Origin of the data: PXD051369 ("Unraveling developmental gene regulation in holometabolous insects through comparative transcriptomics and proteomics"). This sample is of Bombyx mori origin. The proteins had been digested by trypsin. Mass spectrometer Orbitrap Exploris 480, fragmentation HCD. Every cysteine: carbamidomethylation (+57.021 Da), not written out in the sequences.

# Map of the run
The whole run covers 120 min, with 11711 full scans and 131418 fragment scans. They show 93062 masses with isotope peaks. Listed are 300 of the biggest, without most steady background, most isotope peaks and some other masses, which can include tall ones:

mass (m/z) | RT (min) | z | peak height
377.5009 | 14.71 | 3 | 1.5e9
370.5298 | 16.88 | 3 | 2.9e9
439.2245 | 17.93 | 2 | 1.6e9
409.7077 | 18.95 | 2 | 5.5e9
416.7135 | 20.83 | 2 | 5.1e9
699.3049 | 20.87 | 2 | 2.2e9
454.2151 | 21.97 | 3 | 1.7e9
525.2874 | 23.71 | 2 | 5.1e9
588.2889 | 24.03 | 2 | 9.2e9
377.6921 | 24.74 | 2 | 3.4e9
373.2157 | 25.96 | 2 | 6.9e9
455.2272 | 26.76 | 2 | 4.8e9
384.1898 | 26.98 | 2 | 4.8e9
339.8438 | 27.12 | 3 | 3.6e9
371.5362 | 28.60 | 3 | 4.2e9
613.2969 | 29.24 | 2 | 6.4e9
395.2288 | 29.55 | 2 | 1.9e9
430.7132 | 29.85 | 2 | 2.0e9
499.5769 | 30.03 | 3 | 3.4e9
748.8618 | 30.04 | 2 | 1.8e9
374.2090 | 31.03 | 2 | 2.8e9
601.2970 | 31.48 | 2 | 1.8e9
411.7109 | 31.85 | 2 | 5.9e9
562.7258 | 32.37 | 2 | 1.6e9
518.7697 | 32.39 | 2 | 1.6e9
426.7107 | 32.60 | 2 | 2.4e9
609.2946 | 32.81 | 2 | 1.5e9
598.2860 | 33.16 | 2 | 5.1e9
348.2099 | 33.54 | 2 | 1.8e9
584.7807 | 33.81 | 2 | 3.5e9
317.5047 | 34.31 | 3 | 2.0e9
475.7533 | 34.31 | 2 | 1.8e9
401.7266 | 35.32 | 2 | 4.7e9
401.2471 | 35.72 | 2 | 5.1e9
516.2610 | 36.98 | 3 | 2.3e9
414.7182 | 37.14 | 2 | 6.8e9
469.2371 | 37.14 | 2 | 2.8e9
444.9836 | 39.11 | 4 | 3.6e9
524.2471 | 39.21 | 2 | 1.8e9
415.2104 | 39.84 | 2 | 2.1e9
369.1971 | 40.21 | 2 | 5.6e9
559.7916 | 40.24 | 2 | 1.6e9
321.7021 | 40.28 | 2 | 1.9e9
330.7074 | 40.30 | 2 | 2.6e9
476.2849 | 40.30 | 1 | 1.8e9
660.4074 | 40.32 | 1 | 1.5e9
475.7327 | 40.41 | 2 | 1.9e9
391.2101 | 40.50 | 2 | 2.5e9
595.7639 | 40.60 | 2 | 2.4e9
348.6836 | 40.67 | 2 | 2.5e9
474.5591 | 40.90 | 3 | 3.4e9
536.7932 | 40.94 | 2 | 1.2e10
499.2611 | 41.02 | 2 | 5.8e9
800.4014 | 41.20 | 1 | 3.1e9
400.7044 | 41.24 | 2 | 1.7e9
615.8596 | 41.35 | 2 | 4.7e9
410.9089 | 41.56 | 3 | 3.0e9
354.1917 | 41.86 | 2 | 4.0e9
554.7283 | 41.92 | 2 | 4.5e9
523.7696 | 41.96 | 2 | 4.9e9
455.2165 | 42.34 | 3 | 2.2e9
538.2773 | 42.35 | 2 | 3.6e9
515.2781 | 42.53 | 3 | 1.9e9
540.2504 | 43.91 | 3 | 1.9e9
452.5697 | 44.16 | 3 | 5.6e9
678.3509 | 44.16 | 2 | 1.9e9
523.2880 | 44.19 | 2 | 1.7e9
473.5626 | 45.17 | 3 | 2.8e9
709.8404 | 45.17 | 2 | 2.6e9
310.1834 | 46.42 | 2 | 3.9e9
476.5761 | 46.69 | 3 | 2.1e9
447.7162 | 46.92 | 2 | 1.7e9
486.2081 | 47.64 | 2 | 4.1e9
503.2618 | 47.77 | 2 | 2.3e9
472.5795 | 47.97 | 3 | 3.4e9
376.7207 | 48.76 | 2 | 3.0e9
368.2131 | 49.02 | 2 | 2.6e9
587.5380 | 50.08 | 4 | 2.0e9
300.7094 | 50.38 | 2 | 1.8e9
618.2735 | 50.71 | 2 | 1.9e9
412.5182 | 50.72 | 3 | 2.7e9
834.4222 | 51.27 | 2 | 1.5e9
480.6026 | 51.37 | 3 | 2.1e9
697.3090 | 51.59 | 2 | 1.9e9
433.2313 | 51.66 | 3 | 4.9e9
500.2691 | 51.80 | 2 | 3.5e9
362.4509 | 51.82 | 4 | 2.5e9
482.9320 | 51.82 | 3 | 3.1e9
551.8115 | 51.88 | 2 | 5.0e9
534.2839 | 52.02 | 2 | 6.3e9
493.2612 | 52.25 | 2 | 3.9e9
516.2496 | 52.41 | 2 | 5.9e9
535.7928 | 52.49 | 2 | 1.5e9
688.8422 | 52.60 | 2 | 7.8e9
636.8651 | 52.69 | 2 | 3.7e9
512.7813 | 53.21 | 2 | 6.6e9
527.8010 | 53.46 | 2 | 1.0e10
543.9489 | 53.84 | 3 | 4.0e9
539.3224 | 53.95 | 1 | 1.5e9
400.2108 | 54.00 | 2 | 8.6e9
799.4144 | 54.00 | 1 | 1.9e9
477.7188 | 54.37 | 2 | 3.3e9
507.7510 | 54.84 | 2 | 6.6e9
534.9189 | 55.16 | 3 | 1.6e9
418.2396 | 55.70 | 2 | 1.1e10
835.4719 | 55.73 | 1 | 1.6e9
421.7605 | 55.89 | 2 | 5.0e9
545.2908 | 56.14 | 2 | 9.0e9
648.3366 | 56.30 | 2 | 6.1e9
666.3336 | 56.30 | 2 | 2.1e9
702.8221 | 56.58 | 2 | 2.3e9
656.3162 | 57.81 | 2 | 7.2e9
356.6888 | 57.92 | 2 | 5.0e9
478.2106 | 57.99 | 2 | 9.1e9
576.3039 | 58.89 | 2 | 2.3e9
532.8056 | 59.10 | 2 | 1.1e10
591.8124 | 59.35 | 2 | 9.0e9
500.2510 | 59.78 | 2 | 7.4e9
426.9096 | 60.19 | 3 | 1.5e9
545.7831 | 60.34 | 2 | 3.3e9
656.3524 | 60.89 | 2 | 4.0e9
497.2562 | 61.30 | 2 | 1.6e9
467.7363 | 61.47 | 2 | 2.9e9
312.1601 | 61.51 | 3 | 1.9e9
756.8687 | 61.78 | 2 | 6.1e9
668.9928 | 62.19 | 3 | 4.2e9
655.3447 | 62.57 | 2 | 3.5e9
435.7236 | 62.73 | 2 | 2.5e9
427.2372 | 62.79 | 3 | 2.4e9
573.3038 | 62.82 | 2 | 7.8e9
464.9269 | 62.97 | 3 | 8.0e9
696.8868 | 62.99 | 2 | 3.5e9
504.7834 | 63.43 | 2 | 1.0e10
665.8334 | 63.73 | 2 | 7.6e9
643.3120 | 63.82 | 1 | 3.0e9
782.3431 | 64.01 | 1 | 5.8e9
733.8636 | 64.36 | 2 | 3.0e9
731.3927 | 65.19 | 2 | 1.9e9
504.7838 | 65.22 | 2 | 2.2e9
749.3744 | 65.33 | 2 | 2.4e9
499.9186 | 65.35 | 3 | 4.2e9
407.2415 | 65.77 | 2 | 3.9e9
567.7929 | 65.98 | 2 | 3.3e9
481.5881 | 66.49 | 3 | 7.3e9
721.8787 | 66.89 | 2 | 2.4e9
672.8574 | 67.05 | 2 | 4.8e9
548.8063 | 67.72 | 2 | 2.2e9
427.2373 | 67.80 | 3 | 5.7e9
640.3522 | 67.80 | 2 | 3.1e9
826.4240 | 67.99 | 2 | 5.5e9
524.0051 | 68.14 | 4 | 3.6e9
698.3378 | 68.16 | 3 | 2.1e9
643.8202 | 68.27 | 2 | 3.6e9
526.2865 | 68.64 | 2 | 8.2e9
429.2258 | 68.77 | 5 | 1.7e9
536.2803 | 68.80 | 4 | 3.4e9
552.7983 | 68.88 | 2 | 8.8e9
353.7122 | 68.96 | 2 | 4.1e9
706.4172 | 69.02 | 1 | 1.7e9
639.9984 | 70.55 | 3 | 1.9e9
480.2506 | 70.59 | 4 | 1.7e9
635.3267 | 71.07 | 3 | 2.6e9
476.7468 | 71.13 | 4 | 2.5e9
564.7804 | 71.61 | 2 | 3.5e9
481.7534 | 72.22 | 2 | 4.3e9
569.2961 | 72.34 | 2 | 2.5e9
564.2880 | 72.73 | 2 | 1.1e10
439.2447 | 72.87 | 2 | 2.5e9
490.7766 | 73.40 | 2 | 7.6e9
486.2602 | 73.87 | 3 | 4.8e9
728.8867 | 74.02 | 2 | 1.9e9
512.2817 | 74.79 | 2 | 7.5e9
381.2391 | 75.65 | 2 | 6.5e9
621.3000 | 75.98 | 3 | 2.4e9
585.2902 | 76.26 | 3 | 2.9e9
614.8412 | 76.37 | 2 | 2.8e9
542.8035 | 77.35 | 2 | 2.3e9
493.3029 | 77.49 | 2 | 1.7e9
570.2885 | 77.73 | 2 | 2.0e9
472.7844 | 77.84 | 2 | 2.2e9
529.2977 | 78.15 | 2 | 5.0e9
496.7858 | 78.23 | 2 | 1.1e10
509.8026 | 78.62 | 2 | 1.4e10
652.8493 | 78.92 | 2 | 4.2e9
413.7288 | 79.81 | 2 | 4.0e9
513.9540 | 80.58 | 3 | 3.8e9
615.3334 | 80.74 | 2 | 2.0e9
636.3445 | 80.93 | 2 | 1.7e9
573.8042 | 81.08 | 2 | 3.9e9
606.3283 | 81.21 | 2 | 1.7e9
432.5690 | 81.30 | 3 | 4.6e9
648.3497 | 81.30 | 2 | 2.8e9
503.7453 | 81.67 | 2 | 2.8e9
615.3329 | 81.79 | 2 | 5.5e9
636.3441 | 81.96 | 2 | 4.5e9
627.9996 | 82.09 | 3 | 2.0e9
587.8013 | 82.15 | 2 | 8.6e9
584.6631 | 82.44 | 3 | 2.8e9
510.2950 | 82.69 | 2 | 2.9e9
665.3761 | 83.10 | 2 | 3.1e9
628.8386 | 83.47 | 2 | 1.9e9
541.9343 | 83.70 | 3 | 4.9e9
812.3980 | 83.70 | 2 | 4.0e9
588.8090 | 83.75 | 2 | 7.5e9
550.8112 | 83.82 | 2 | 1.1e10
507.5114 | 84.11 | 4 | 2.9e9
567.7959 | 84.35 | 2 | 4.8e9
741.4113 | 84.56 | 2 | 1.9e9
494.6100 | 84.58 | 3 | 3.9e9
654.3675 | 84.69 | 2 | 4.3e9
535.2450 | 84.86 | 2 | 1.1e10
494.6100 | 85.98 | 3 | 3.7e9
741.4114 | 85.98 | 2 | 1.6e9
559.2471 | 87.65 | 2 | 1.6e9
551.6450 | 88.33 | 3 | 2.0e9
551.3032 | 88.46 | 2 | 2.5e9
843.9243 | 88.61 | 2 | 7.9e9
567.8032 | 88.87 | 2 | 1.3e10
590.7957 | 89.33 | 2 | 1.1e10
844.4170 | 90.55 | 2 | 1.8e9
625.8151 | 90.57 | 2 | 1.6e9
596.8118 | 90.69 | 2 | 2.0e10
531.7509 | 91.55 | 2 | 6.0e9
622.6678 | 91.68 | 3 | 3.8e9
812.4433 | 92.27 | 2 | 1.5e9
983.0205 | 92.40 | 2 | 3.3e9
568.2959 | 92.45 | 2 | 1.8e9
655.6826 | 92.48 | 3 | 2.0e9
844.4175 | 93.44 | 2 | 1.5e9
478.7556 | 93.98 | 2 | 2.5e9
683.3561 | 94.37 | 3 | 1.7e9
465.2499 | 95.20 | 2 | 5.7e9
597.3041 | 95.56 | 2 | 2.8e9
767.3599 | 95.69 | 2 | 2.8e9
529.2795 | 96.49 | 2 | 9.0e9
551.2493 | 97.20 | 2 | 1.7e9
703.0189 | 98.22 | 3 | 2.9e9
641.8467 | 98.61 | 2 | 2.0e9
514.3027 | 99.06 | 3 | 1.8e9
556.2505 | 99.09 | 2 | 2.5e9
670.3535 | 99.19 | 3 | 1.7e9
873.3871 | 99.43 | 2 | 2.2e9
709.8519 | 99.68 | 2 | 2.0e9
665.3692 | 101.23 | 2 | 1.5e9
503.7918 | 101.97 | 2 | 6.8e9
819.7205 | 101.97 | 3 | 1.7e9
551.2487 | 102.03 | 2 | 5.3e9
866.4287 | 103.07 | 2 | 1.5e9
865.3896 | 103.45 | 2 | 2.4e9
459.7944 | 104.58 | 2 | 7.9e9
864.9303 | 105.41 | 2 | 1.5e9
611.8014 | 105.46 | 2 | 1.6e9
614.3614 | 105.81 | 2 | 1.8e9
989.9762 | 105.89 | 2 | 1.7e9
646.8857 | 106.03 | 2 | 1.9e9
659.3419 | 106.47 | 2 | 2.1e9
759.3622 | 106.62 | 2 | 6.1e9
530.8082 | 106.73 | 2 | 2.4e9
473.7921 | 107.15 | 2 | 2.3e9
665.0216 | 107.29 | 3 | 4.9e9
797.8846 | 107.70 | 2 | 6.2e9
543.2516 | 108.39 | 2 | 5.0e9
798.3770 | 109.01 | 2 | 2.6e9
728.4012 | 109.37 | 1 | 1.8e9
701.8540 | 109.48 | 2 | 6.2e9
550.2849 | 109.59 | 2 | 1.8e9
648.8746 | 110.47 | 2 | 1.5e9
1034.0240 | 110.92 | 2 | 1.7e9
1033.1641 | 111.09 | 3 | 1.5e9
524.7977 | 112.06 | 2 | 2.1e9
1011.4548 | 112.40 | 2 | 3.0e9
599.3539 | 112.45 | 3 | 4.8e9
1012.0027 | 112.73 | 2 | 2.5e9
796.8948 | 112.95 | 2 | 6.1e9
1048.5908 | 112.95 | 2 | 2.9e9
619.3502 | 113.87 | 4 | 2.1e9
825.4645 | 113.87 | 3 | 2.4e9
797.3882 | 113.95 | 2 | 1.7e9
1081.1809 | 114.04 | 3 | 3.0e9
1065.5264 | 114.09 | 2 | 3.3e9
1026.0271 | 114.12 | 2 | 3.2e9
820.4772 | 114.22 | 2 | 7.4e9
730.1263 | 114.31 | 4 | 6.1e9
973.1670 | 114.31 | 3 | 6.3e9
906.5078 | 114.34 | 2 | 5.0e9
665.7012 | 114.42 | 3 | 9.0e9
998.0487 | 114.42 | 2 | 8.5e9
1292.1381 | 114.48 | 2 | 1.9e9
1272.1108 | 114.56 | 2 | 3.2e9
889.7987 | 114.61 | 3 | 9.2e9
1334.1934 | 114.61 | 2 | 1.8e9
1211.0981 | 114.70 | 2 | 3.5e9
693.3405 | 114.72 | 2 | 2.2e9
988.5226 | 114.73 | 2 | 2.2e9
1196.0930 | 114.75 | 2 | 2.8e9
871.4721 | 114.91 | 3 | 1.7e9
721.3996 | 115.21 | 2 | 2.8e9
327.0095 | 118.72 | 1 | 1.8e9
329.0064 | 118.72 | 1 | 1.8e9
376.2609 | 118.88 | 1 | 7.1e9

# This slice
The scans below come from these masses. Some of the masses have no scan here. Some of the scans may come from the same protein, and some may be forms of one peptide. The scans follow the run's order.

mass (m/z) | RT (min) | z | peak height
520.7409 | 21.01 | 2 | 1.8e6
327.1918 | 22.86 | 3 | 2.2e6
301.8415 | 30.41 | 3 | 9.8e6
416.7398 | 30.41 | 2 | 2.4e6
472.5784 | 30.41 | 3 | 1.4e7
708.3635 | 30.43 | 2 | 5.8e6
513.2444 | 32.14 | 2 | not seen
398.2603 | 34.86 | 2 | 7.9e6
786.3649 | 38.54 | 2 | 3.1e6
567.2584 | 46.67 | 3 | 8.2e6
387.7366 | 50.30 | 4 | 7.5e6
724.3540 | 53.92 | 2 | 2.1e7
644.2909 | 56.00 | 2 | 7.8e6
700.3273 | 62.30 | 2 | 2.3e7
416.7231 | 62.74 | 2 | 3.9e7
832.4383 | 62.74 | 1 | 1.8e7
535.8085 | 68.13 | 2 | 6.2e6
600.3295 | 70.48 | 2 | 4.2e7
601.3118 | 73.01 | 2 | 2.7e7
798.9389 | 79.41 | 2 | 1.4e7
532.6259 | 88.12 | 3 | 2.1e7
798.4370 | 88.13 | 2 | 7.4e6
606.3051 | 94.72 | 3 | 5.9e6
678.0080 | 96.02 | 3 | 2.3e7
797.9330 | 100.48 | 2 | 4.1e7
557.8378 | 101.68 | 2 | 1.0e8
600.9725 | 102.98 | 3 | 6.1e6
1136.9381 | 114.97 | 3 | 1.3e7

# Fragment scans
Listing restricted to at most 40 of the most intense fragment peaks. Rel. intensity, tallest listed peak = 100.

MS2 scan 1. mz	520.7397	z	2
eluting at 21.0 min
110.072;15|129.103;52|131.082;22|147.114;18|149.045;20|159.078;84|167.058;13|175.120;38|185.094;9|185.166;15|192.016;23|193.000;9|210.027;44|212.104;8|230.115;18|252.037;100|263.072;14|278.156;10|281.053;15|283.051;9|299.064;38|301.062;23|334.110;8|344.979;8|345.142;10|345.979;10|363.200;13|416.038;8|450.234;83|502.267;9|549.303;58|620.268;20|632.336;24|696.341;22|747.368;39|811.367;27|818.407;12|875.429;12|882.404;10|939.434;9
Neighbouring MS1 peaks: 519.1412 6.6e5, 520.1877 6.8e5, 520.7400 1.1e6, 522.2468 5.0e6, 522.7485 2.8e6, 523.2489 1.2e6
Proposed sequence: TGADM(ox)VSTSR
Assignment confidence: firm
Peaks accounted for: 175.12 y1, 363.20 y3, 450.23 y4, 549.30 y5, 696.34 y6, 811.37 y7, 882.40 y8, 939.43 y9, 159.08 b2, 230.12 b3, 345.14 b4, 632.34 y6-CH4SO, 747.37 y7-CH4SO, 818.41 y8-CH4SO, 875.43 y9-CH4SO, 212.10 b3-H2O, 131.08 a2, 263.07 int(DM(ox)), 334.11 int(ADM(ox))

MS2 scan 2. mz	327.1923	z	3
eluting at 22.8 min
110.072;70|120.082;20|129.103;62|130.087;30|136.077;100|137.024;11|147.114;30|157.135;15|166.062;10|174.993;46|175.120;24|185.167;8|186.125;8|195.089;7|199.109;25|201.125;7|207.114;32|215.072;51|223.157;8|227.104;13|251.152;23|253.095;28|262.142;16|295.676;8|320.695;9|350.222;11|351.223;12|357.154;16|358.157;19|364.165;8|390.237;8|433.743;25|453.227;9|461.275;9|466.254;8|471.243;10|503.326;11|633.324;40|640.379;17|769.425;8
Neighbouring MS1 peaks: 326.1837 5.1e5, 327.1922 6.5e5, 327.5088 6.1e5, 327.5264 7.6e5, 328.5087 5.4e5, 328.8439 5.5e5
Proposed sequence: LPEHLKDK
Assignment confidence: firm
Peaks accounted for: 147.11 y1, 262.14 y2, 390.24 y3, 503.33 y4, 640.38 y5, 320.70 y5++, 769.43 y6, 433.74 y7++, 129.10 y1-H2O, 130.09 y1-NH3, 364.17 int(PEH), 110.07 H immonium

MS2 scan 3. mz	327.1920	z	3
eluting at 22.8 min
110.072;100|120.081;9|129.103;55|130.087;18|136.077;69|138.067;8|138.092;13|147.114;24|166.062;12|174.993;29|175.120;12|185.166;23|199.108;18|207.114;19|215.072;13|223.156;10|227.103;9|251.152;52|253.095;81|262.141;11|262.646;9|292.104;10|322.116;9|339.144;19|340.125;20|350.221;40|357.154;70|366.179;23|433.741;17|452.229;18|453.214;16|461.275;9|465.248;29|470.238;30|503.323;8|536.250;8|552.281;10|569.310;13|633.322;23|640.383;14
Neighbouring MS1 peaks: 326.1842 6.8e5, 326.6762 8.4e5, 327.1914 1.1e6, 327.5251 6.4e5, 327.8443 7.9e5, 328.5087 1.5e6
Same precursor as scan 2 and at about the same time. The peaks in common include that scan's y1, y2, y4, y5 and y7++.
Proposed sequence: LPEHLKDK
Assignment confidence: firm
Peaks accounted for: 147.11 y1, 262.14 y2, 503.32 y4, 640.38 y5, 433.74 y7++, 129.10 y1-H2O, 130.09 y1-NH3, 110.07 H immonium

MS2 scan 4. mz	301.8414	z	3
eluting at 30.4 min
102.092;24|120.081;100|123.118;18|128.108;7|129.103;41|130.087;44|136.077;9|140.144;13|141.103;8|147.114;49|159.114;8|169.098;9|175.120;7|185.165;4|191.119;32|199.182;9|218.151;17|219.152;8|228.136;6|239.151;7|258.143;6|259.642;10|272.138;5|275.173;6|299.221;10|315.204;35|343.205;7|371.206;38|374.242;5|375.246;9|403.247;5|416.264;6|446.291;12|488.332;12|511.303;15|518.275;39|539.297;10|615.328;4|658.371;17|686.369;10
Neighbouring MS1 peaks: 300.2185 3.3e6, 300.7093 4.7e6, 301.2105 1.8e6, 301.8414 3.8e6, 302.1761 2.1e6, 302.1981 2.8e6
Proposed sequence: AFVRDPAK
Assignment confidence: firm
Peaks accounted for: 147.11 y1, 218.15 y2, 315.20 y3, 343.21 y6++, 686.37 b6, 129.10 y1-H2O, 130.09 y1-NH3, 191.12 a2, 658.37 a6, 141.10 int(PA-CO), 169.10 int(PA), 272.14 int(RD), 371.21 int(VRD), 403.25 int(FVR), 518.28 int(FVRD), 120.08 F immonium

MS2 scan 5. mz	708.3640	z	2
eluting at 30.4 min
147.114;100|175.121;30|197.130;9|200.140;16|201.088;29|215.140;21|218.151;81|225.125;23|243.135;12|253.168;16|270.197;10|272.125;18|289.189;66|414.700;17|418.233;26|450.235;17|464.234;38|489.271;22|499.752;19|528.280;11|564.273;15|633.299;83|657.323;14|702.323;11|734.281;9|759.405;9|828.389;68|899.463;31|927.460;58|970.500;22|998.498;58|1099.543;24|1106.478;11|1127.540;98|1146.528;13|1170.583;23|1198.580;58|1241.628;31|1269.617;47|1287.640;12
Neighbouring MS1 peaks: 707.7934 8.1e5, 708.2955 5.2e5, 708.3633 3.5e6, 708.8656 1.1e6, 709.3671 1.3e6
Proposed sequence: IREEEGNVAEAAK
Assignment confidence: firm
Peaks accounted for: 147.11 y1, 218.15 y2, 289.19 y3, 418.23 y4, 489.27 y5, 759.41 y8, 1146.53 y11, 270.20 b2, 528.28 b4, 657.32 b5, 828.39 b7, 414.70 b7++, 927.46 b8, 464.23 b8++, 998.50 b9, 499.75 b9++, 1127.54 b10, 564.27 b10++, 1198.58 b11, 1269.62 b12, 200.14 y2-H2O, 253.17 b2-NH3, 899.46 a8, 970.50 a9, 1099.54 a10, 1170.58 a11, 1241.63 a12, 201.09 int(AE), 272.13 int(AEA)

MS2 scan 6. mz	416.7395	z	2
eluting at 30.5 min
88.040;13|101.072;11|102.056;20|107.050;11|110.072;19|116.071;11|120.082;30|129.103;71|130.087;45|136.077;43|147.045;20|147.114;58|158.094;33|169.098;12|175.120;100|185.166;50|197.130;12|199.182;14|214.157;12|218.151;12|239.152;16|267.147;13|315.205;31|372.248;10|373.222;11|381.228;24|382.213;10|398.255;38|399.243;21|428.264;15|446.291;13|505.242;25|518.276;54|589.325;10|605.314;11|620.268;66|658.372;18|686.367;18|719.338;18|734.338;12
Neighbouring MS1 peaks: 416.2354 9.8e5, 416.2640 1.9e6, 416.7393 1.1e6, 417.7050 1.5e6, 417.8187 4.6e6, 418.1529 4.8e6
Relative to scan 4, this peptide measures about 71.04 Da lighter. The two peak together, so the shorter may have broken off the longer in the ion source. Recurring here: scan 4's y1, y2 and y3.
Proposed sequence: FVRDPAK
Assignment confidence: good
Peaks accounted for: 147.11 y1, 218.15 y2, 315.21 y3, 518.28 b4, 686.37 b6, 129.10 y1-H2O, 130.09 y1-NH3, 658.37 a6, 88.04 D immonium, 120.08 F immonium

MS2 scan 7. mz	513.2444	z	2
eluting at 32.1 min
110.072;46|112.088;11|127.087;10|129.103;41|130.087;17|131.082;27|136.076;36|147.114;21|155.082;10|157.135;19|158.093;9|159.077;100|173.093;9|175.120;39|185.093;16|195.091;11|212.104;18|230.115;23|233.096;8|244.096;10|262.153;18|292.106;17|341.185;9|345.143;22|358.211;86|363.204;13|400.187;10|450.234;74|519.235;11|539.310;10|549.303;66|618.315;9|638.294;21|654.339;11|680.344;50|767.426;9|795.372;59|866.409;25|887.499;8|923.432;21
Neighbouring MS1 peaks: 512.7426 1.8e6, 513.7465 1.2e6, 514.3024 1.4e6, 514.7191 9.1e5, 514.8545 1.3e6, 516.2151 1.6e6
Proposed sequence: TGADMVSTSR as its M+1 isotope
Assignment confidence: firm
Peaks accounted for: 175.12 y1, 262.15 y2, 363.20 y3, 450.23 y4, 549.30 y5, 680.34 y6, 795.37 y7, 866.41 y8, 923.43 y9, 159.08 b2, 230.12 b3, 345.14 b4, 158.09 y1-NH3, 212.10 b3-H2O, 131.08 a2, 244.10 int(GAD), 112.09 R-NH3 immonium

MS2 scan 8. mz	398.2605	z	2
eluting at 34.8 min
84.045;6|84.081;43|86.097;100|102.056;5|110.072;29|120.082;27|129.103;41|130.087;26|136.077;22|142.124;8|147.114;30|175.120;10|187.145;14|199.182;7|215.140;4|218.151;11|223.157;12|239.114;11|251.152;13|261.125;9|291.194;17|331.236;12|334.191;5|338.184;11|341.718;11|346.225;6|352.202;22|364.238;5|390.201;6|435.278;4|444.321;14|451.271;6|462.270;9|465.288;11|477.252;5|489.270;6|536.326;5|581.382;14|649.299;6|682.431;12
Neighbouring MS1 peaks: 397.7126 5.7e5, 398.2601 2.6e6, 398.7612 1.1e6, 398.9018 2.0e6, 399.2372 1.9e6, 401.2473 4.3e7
Proposed sequence: LTHILAK
Assignment confidence: good
Peaks accounted for: 147.11 y1, 218.15 y2, 331.24 y3, 444.32 y4, 581.38 y5, 291.19 y5++, 682.43 y6, 341.72 y6++, 215.14 b2, 352.20 b3, 465.29 b4, 129.10 y1-H2O, 130.09 y1-NH3, 334.19 b3-H2O, 187.15 a2, 223.16 int(HI-CO), 239.11 int(TH), 251.15 int(HI), 364.24 int(HIL), 435.28 int(HILA), 84.08 K-NH3 immonium, 86.10 L/I immonium, 110.07 H immonium

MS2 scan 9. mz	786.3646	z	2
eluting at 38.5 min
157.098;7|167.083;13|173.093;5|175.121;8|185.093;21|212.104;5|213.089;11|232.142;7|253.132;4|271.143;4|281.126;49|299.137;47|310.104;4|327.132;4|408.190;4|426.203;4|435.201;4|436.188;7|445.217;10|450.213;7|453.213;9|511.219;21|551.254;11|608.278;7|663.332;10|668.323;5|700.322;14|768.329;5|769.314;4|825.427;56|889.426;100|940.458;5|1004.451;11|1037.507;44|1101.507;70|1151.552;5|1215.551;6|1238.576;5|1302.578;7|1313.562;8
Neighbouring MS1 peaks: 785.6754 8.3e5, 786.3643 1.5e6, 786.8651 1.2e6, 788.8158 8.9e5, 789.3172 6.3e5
Proposed sequence: ATPSNPDPENVM(ox)QR
Assignment confidence: firm
Peaks accounted for: 175.12 y1, 450.21 y3, 663.33 y5, 889.43 y7, 445.22 y7++, 1004.45 y8, 1101.51 y9, 551.25 y9++, 1215.55 y10, 608.28 y10++, 1302.58 y11, 700.32 y12++, 173.09 b2, 825.43 y7-CH4SO, 940.46 y8-CH4SO, 1037.51 y9-CH4SO, 1151.55 y10-CH4SO, 1238.58 y11-CH4SO, 668.32 y12-CH4SO++, 453.21 b5-H2O, 157.10 int(PS-CO), 167.08 int(PS-H2O), 185.09 int(PS), 212.10 int(NP), 213.09 int(PD), 281.13 int(PSN-H2O), 299.14 int(PSN), 327.13 int(NPD), 511.22 int(PSNPD)

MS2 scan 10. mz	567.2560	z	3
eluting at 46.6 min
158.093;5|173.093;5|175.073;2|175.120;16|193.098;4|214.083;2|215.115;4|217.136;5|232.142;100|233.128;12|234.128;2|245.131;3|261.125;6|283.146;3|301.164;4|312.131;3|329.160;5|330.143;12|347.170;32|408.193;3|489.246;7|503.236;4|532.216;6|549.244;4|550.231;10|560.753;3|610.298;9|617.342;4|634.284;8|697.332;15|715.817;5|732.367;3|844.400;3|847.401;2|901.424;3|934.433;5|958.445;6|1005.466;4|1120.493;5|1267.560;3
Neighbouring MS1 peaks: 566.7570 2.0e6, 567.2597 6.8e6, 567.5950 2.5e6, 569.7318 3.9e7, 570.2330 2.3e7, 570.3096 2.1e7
Proposed sequence: ATPYFDASDDKGQER
Assignment confidence: good
Peaks accounted for: 175.12 y1, 489.25 y4, 617.34 y5, 732.37 y6, 847.40 y7, 934.43 y8, 1005.47 y9, 503.24 y9++, 1120.49 y10, 560.75 y10++, 1267.56 y11, 634.28 y11++, 715.82 y12++, 173.09 b2, 158.09 y1-NH3, 408.19 int(PYF)

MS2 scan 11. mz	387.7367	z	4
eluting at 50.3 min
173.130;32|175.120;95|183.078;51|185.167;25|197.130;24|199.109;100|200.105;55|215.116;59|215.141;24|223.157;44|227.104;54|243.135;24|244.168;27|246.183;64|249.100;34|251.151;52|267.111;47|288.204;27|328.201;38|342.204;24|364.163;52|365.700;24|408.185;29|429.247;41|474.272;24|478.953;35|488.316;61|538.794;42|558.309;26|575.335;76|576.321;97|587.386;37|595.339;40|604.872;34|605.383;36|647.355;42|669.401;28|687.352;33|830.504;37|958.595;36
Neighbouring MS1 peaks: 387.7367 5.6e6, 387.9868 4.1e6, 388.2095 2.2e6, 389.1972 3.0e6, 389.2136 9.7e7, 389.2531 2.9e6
Against scan 2, the neutral mass is about 568.36 Da heavier. Moved by the same mass, divided by the ion's charge: that scan's y2 to 830.50 (y7 here), y3 to 958.60 (y8 here), y5++ to 604.87 (y10++ here).
Proposed sequence: LPEHLKDKVEIVK
Assignment confidence: firm
Peaks accounted for: 246.18 y2, 488.32 y4, 587.39 y5, 830.50 y7, 958.60 y8, 604.87 y10++, 669.40 y11++, 478.95 y12+++, 595.34 b10++, 342.20 int(VEI), 364.16 int(PEH)

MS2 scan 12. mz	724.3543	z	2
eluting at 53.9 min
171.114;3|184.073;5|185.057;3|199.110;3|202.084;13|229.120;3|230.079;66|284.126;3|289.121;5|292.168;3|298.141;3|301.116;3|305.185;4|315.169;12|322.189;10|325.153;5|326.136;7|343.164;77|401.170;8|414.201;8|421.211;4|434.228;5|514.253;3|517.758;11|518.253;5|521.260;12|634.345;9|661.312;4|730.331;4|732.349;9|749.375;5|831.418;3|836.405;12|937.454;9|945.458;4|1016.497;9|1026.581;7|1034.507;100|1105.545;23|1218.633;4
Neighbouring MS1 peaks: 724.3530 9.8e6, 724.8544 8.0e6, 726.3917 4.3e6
Proposed sequence: NDLAPTSDLSEGTK
Assignment confidence: firm
Peaks accounted for: 305.19 y3, 434.23 y4, 521.26 y5, 634.35 y6, 749.38 y7, 836.41 y8, 937.45 y9, 1034.51 y10, 517.76 y10++, 1105.55 y11, 1218.63 y12, 230.08 b2, 343.16 b3, 414.20 b4, 732.35 y7-NH3, 1016.50 y10-H2O, 325.15 b3-H2O, 326.14 b3-NH3, 202.08 a2, 315.17 a3, 171.11 int(PT-CO), 199.11 int(PT), 229.12 int(DL), 401.17 int(PTSD), 514.25 int(PTSDL)

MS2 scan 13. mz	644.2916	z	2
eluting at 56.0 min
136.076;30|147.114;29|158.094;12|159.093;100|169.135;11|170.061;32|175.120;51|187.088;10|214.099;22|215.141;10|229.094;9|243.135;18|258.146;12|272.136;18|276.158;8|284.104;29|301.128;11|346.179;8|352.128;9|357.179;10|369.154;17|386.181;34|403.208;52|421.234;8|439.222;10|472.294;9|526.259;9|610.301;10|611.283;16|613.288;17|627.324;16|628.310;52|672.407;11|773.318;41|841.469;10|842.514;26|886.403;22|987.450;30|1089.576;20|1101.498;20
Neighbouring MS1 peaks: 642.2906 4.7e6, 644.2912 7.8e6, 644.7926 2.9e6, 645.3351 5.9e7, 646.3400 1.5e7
Proposed sequence: WNTLCSSYEK
Assignment confidence: firm
Peaks accounted for: 147.11 y1, 276.16 y2, 439.22 y3, 526.26 y4, 613.29 y5, 773.32 y6, 886.40 y7, 987.45 y8, 1101.50 y9, 301.13 b2, 258.15 y2-H2O, 284.10 b2-NH3, 215.14 int(TL), 136.08 Y immonium, 159.09 W immonium

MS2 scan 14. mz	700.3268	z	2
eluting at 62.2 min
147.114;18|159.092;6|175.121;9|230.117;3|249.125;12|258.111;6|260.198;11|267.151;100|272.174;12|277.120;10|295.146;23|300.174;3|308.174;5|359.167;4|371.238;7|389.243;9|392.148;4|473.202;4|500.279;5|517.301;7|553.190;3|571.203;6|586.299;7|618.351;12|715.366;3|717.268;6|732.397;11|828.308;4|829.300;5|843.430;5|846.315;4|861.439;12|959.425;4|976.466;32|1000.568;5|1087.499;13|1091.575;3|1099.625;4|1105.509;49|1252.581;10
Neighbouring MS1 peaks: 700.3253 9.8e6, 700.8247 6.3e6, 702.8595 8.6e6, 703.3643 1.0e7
Proposed sequence: FFEDENTQELK
Assignment confidence: firm
Peaks accounted for: 147.11 y1, 260.20 y2, 389.24 y3, 517.30 y4, 618.35 y5, 732.40 y6, 861.44 y7, 976.47 y8, 1105.51 y9, 1252.58 y10, 295.15 b2, 500.28 y4-NH3, 715.37 y6-NH3, 843.43 y7-H2O, 1087.50 y9-H2O, 267.15 a2, 230.12 int(TQ), 249.13 int(FE-CO), 258.11 int(QE), 277.12 int(FE), 392.15 int(FED), 473.20 int(ENTQ)

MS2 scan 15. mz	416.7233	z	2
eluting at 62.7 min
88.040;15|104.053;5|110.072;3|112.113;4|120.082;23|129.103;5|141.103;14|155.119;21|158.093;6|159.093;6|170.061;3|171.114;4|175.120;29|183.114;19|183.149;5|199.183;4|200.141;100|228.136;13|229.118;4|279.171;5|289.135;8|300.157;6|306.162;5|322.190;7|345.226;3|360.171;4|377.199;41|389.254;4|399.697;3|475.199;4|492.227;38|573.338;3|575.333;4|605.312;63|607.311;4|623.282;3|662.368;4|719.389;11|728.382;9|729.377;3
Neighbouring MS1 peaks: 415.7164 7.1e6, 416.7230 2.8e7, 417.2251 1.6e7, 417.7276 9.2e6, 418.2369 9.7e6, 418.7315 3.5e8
Proposed sequence: NIIDAMR
Assignment confidence: firm
Peaks accounted for: 175.12 y1, 306.16 y2, 377.20 y3, 492.23 y4, 605.31 y5, 228.14 b2, 158.09 y1-NH3, 289.14 y2-NH3, 360.17 y3-NH3, 475.20 y4-NH3, 200.14 a2, 229.12 int(ID), 300.16 int(IDA), 88.04 D immonium, 104.05 M immonium

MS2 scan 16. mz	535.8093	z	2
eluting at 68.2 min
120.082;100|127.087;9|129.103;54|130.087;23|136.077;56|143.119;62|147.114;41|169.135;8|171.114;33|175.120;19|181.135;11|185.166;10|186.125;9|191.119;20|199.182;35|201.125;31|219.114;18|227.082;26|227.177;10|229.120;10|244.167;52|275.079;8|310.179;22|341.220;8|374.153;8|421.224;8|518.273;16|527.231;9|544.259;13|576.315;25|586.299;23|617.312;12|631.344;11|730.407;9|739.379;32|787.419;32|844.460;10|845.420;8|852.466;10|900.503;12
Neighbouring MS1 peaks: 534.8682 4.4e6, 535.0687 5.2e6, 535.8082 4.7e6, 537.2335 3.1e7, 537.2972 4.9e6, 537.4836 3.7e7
Proposed sequence: AVIGICNVPK
Assignment confidence: firm
Peaks accounted for: 147.11 y1, 244.17 y2, 617.31 y5, 787.42 y7, 900.50 y8, 171.11 b2, 341.22 b4, 129.10 y1-H2O, 130.09 y1-NH3, 143.12 a2, 374.15 int(CNV)

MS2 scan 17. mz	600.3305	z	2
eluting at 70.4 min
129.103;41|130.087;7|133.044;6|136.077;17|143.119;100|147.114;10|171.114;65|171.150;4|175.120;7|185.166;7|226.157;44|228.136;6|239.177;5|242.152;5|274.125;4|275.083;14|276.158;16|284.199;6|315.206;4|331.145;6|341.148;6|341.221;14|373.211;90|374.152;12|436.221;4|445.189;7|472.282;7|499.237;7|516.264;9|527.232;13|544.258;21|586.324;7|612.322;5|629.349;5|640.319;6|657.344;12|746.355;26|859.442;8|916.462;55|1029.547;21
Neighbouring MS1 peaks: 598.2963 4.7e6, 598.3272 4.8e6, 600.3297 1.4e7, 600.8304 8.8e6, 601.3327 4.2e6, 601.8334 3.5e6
Relative to scan 16, this peptide measures about 129.04 Da heavier. Recurring here: scan 16's b2 and b4. Moved by the same mass: that scan's y1 to 276.16 (y2 here), y2 to 373.21 (y3 here), y5 to 746.36 (y6 here), y7 to 916.46 (y8 here), y8 to 1029.55 (y9 here).
Proposed sequence: AVIGICNVPKE
Assignment confidence: firm
Peaks accounted for: 276.16 y2, 373.21 y3, 472.28 y4, 586.32 y5, 746.36 y6, 859.44 y7, 916.46 y8, 1029.55 y9, 171.11 b2, 284.20 b3, 341.22 b4, 143.12 a2, 226.16 int(PK), 274.13 int(IC), 275.08 int(CN), 331.15 int(GIC), 374.15 int(CNV), 445.19 int(GICN), 133.04 C(cam) immonium

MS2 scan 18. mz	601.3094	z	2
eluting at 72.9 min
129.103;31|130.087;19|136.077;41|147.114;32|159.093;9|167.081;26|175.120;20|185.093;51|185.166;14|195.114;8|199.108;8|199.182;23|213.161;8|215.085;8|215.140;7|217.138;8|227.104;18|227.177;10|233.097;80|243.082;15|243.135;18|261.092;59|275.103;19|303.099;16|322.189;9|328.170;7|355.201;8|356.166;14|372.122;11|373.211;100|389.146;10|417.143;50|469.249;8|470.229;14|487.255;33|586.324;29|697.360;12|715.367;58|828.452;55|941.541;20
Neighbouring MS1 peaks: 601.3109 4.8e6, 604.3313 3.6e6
Proposed sequence: EMIIEVNPEK
Assignment confidence: good
Peaks accounted for: 147.11 y1, 373.21 y3, 586.32 y5, 828.45 y7, 941.54 y8, 261.09 b2, 129.10 y1-H2O, 130.09 y1-NH3, 355.20 y3-H2O, 470.23 y4-NH3, 243.08 b2-H2O, 356.17 b3-H2O, 469.25 b4-H2O, 697.36 b6-H2O, 233.10 a2, 199.11 int(PE-CO), 199.18 int(II-CO), 215.14 int(IE-CO), 227.10 int(PE), 227.18 int(II), 243.14 int(IE)

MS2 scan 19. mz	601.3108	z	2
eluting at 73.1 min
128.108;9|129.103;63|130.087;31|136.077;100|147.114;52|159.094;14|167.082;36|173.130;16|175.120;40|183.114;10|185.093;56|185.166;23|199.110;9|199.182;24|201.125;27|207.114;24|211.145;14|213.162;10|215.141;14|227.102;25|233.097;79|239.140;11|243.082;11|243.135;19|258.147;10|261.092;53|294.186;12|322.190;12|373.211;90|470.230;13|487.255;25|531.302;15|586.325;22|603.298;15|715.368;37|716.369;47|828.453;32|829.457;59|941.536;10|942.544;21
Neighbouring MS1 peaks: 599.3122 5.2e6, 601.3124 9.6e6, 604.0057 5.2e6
Same precursor as scan 18 and at about the same time. Shared peaks include that scan's b2, y1, y3, y5, y7 and y8.
Proposed sequence: EMIIEVNPEK
Assignment confidence: good
Peaks accounted for: 147.11 y1, 373.21 y3, 586.33 y5, 828.45 y7, 941.54 y8, 261.09 b2, 715.37 b6, 129.10 y1-H2O, 130.09 y1-NH3, 258.15 y2-H2O, 470.23 y4-NH3, 243.08 b2-H2O, 233.10 a2

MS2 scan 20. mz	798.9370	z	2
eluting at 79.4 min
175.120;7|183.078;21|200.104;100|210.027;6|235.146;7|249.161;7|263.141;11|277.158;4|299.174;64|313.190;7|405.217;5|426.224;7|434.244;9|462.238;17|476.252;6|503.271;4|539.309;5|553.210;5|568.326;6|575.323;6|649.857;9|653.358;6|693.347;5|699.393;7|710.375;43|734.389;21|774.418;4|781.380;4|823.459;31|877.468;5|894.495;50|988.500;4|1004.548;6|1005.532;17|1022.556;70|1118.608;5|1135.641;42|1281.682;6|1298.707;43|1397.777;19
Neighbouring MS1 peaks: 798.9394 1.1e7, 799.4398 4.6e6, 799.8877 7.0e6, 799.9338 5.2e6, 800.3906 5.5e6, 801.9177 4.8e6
Proposed sequence: not identified

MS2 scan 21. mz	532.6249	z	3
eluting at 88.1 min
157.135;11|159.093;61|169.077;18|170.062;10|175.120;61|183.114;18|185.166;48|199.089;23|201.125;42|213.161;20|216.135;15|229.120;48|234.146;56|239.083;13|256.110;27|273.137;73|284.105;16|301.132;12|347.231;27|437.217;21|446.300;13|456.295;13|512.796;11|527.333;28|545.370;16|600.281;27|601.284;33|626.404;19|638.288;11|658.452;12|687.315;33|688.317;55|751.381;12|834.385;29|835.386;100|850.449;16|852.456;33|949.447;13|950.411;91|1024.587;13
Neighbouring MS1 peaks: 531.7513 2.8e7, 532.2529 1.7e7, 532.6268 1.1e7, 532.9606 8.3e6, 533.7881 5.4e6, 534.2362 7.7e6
Proposed sequence: NWSALNDHIVVLSK
Assignment confidence: firm
Peaks accounted for: 234.15 y2, 347.23 y3, 446.30 y4, 545.37 y5, 658.45 y6, 1024.59 y9, 512.80 y9++, 301.13 b2, 216.14 y2-H2O, 284.11 b2-NH3, 273.14 a2, 159.09 W immonium
Probable second peptide in the scan: IDFSYFDR [z=2] - 175.12 y1, 229.12 b2, 437.22 y3, 600.28 y4, 687.32 y5, 834.39 y6

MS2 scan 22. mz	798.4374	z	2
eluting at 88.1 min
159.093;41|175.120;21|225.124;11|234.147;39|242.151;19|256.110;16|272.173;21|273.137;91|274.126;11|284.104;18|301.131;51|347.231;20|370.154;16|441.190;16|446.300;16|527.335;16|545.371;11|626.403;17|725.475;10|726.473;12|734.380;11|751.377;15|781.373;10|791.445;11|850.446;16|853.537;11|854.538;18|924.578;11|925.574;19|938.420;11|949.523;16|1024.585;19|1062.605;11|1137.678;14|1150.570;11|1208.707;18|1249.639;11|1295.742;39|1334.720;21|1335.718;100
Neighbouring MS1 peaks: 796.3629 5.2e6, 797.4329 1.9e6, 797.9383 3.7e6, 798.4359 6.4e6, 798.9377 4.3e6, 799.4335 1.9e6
Same neutral mass as scan 21, at another charge and at about the same time. Recurring here: that scan's b2, y2, y3, y4, y5 and y9.
Proposed sequence: NWSALNDHIVVLSK
Assignment confidence: firm
Peaks accounted for: 234.15 y2, 347.23 y3, 446.30 y4, 545.37 y5, 1024.59 y9, 1137.68 y10, 1208.71 y11, 1295.74 y12, 301.13 b2, 938.42 b8, 1150.57 b10, 1249.64 b11, 284.10 b2-NH3, 370.15 b3-H2O, 441.19 b4-H2O, 273.14 a2, 159.09 W immonium

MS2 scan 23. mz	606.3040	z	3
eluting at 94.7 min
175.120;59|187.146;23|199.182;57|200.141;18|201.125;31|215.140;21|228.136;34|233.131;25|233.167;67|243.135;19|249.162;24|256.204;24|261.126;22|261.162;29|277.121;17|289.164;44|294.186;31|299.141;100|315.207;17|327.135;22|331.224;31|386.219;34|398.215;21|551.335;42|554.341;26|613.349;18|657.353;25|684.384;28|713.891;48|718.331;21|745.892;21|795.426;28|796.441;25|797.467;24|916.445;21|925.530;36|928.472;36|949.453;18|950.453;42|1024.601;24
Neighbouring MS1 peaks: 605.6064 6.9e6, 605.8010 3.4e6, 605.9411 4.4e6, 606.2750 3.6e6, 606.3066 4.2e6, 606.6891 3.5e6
Proposed sequence: YYLNLVLM(ox)DTEDRR
Assignment confidence: tentative
Peaks accounted for: 175.12 y1, 331.22 y2, 745.89 y12++, 327.14 b2, 713.89 y12-CH4SO++, 299.14 a2

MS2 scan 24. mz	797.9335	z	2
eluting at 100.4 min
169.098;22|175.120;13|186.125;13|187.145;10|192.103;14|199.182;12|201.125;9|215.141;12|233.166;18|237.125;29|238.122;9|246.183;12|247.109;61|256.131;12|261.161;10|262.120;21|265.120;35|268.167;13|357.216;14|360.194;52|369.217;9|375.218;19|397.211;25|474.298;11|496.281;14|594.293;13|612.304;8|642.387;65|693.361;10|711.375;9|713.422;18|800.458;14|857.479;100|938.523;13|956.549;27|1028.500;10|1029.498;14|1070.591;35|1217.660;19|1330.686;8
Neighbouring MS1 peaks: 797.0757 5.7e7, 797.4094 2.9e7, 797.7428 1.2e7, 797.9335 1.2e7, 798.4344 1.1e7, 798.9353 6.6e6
Proposed sequence: YTLFNVGSAPAVEVK
Assignment confidence: firm
Peaks accounted for: 246.18 y2, 474.30 y4, 642.39 y6, 713.42 y7, 357.22 y7++, 800.46 y8, 857.48 y9, 956.55 y10, 1070.59 y11, 1217.66 y12, 265.12 b2, 247.11 b2-H2O, 360.19 b3-H2O, 237.13 a2, 169.10 int(AP), 187.15 int(TL-CO), 215.14 int(TL), 233.17 int(LF-CO), 238.12 int(SAP-H2O), 256.13 int(SAP), 261.16 int(LF), 262.12 int(FN), 268.17 int(PAV), 397.21 int(PAVE), 496.28 int(PAVEV)

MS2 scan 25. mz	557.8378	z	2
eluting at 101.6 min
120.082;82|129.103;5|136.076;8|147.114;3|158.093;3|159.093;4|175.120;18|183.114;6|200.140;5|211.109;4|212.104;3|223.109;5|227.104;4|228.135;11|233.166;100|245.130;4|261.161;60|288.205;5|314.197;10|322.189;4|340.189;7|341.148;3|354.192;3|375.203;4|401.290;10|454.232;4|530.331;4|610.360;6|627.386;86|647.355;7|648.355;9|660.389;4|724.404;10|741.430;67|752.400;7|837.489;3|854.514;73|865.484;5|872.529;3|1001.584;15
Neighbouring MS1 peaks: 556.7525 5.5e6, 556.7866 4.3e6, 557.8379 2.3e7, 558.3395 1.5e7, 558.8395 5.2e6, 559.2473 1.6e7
Proposed sequence: LFINPEIIR
Assignment confidence: firm
Peaks accounted for: 175.12 y1, 288.21 y2, 401.29 y3, 530.33 y4, 627.39 y5, 314.20 y5++, 741.43 y6, 854.51 y7, 1001.58 y8, 261.16 b2, 158.09 y1-NH3, 610.36 y5-NH3, 724.40 y6-NH3, 837.49 y7-NH3, 233.17 a2, 200.14 int(IN-CO), 212.10 int(NP), 227.10 int(PE), 228.14 int(IN), 340.19 int(PEI), 341.15 int(NPE), 375.20 int(FIN), 454.23 int(INPE), 120.08 F immonium

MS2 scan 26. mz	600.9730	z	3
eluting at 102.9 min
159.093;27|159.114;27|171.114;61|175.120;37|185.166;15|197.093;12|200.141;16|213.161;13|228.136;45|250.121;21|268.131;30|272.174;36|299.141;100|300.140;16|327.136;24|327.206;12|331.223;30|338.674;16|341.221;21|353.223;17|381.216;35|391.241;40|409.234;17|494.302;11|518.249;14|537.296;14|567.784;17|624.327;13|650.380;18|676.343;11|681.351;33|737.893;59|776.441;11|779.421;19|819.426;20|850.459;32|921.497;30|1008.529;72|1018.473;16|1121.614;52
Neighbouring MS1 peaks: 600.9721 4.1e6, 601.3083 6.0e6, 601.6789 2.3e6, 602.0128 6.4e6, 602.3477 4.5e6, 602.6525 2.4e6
Proposed sequence: YYLNLVLMDTEDRR
Assignment confidence: firm
Peaks accounted for: 175.12 y1, 331.22 y2, 676.34 y5, 338.67 y5++, 518.25 y8++, 567.78 y9++, 624.33 y10++, 681.35 y11++, 737.89 y12++, 819.43 y13++, 327.14 b2, 1018.47 y8-NH3, 299.14 a2, 327.21 int(NLV), 341.22 int(LNL)

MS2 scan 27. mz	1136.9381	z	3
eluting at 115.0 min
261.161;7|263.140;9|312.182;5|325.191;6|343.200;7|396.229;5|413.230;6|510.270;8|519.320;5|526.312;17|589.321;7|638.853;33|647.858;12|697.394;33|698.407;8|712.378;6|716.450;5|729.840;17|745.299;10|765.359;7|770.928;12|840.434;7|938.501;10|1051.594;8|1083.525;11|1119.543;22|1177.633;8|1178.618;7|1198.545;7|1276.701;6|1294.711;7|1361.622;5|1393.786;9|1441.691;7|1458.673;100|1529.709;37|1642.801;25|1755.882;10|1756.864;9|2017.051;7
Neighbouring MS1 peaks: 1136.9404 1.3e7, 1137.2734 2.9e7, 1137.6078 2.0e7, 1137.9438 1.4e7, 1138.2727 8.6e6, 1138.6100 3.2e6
Proposed sequence: ALGTAGGPEALIGSVVFLILAPYDNEQADLTHR
Assignment confidence: firm
Peaks accounted for: 312.18 y2, 413.23 y3, 526.31 y4, 712.38 y6, 840.43 y7, 1083.53 y9, 1198.55 y10, 1361.62 y11, 1458.67 y12, 729.84 y12++, 1529.71 y13, 765.36 y13++, 1642.80 y14, 1755.88 y15, 343.20 b4, 938.50 b11, 1051.59 b12, 1294.71 b15, 1393.79 b16, 325.19 b4-H2O, 396.23 b5-H2O, 510.27 b7-H2O, 1177.63 b14-H2O, 1276.70 b15-H2O, 261.16 int(FL)

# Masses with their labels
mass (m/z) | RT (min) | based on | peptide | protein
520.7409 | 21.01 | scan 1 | TGADM(ox)VSTSR | PCI domain-containing protein (A0A8R2C622)
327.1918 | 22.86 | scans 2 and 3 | LPEHLKDK | NAD(P)-binding domain-containing protein (A0A8R2R8H8)
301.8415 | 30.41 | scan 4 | AFVRDPAK | NAD(P)-binding domain-containing protein (A0A8R2R8H8)
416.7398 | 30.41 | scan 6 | FVRDPAK | NAD(P)-binding domain-containing protein (A0A8R2R8H8)
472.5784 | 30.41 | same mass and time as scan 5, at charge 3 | IREEEGNVAEAAK | PCI domain-containing protein (A0A8R2C622)
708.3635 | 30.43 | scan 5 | IREEEGNVAEAAK | PCI domain-containing protein (A0A8R2C622)
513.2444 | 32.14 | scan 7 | TGADMVSTSR as its M+1 isotope | PCI domain-containing protein (A0A8R2C622)
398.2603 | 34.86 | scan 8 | LTHILAK | PCI domain-containing protein (A0A8R2C622)
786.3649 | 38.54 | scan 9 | ATPSNPDPENVM(ox)QR | Vacuolar protein sorting-associated protein 26 (A0A8R2AG03)
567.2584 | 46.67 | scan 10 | ATPYFDASDDKGQER | PCI domain-containing protein (A0A8R2C622)
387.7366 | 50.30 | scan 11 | LPEHLKDKVEIVK | NAD(P)-binding domain-containing protein (A0A8R2R8H8)
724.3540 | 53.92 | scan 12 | NDLAPTSDLSEGTK | NAD(P)-binding domain-containing protein (A0A8R2R8H8)
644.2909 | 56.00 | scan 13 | WNTLCSSYEK | PCI domain-containing protein (A0A8R2C622)
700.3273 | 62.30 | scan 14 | FFEDENTQELK | PCI domain-containing protein (A0A8R2C622)
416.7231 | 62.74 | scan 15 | NIIDAMR | NAD(P)-binding domain-containing protein (A0A8R2R8H8)
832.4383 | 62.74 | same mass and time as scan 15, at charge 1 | NIIDAMR | NAD(P)-binding domain-containing protein (A0A8R2R8H8)
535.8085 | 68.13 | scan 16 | AVIGICNVPK | NAD(P)-binding domain-containing protein (A0A8R2R8H8)
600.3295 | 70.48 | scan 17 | AVIGICNVPKE | NAD(P)-binding domain-containing protein (A0A8R2R8H8)
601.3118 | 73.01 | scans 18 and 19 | EMIIEVNPEK | NAD(P)-binding domain-containing protein (A0A8R2R8H8)
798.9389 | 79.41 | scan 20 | no label | -
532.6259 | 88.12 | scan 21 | NWSALNDHIVVLSK | PCI domain-containing protein (A0A8R2C622)
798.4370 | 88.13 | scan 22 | NWSALNDHIVVLSK | PCI domain-containing protein (A0A8R2C622)
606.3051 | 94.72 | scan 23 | YYLNLVLM(ox)DTEDRR (uncertain) | Vacuolar protein sorting-associated protein 26 (A0A8R2AG03), if the peptide is right
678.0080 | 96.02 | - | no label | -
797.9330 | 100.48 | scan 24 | YTLFNVGSAPAVEVK | Translocon-associated protein subunit beta (Q2F5V9)
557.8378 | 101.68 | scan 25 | LFINPEIIR | PCI domain-containing protein (A0A8R2C622)
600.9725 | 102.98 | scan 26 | YYLNLVLMDTEDRR | Vacuolar protein sorting-associated protein 26 (A0A8R2AG03)
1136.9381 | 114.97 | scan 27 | ALGTAGGPEALIGSVVFLILAPYDNEQADLTHR | PCI domain-containing protein (A0A8R2C622)

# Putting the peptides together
- Scans 1, 5, 7, 8, 10, 13, 14, 21, 22, 25 and 27: 9 peptides of PCI domain-containing protein (692900, A0A8R2C622). These scans cover residues 59-68, 82-95, 148-167, 216-226, 252-284, 303-321 and 325-339 of its 450 residues.
- Scans 2, 3, 4, 6, 11, 12, 15, 16, 17, 18 and 19: 9 peptides of NAD(P)-binding domain-containing protein (A0A8R2R8H8). These scans cover residues 30-50, 77-97, 159-168 and 195-205 of its 205 residues.
- Scans 9 and 26: 2 peptides of Vacuolar protein sorting-associated protein 26 (101736916, A0A8R2AG03). These scans cover residues 270-283 and 333-346 of its 431 residues. Scan 23 may belong here too.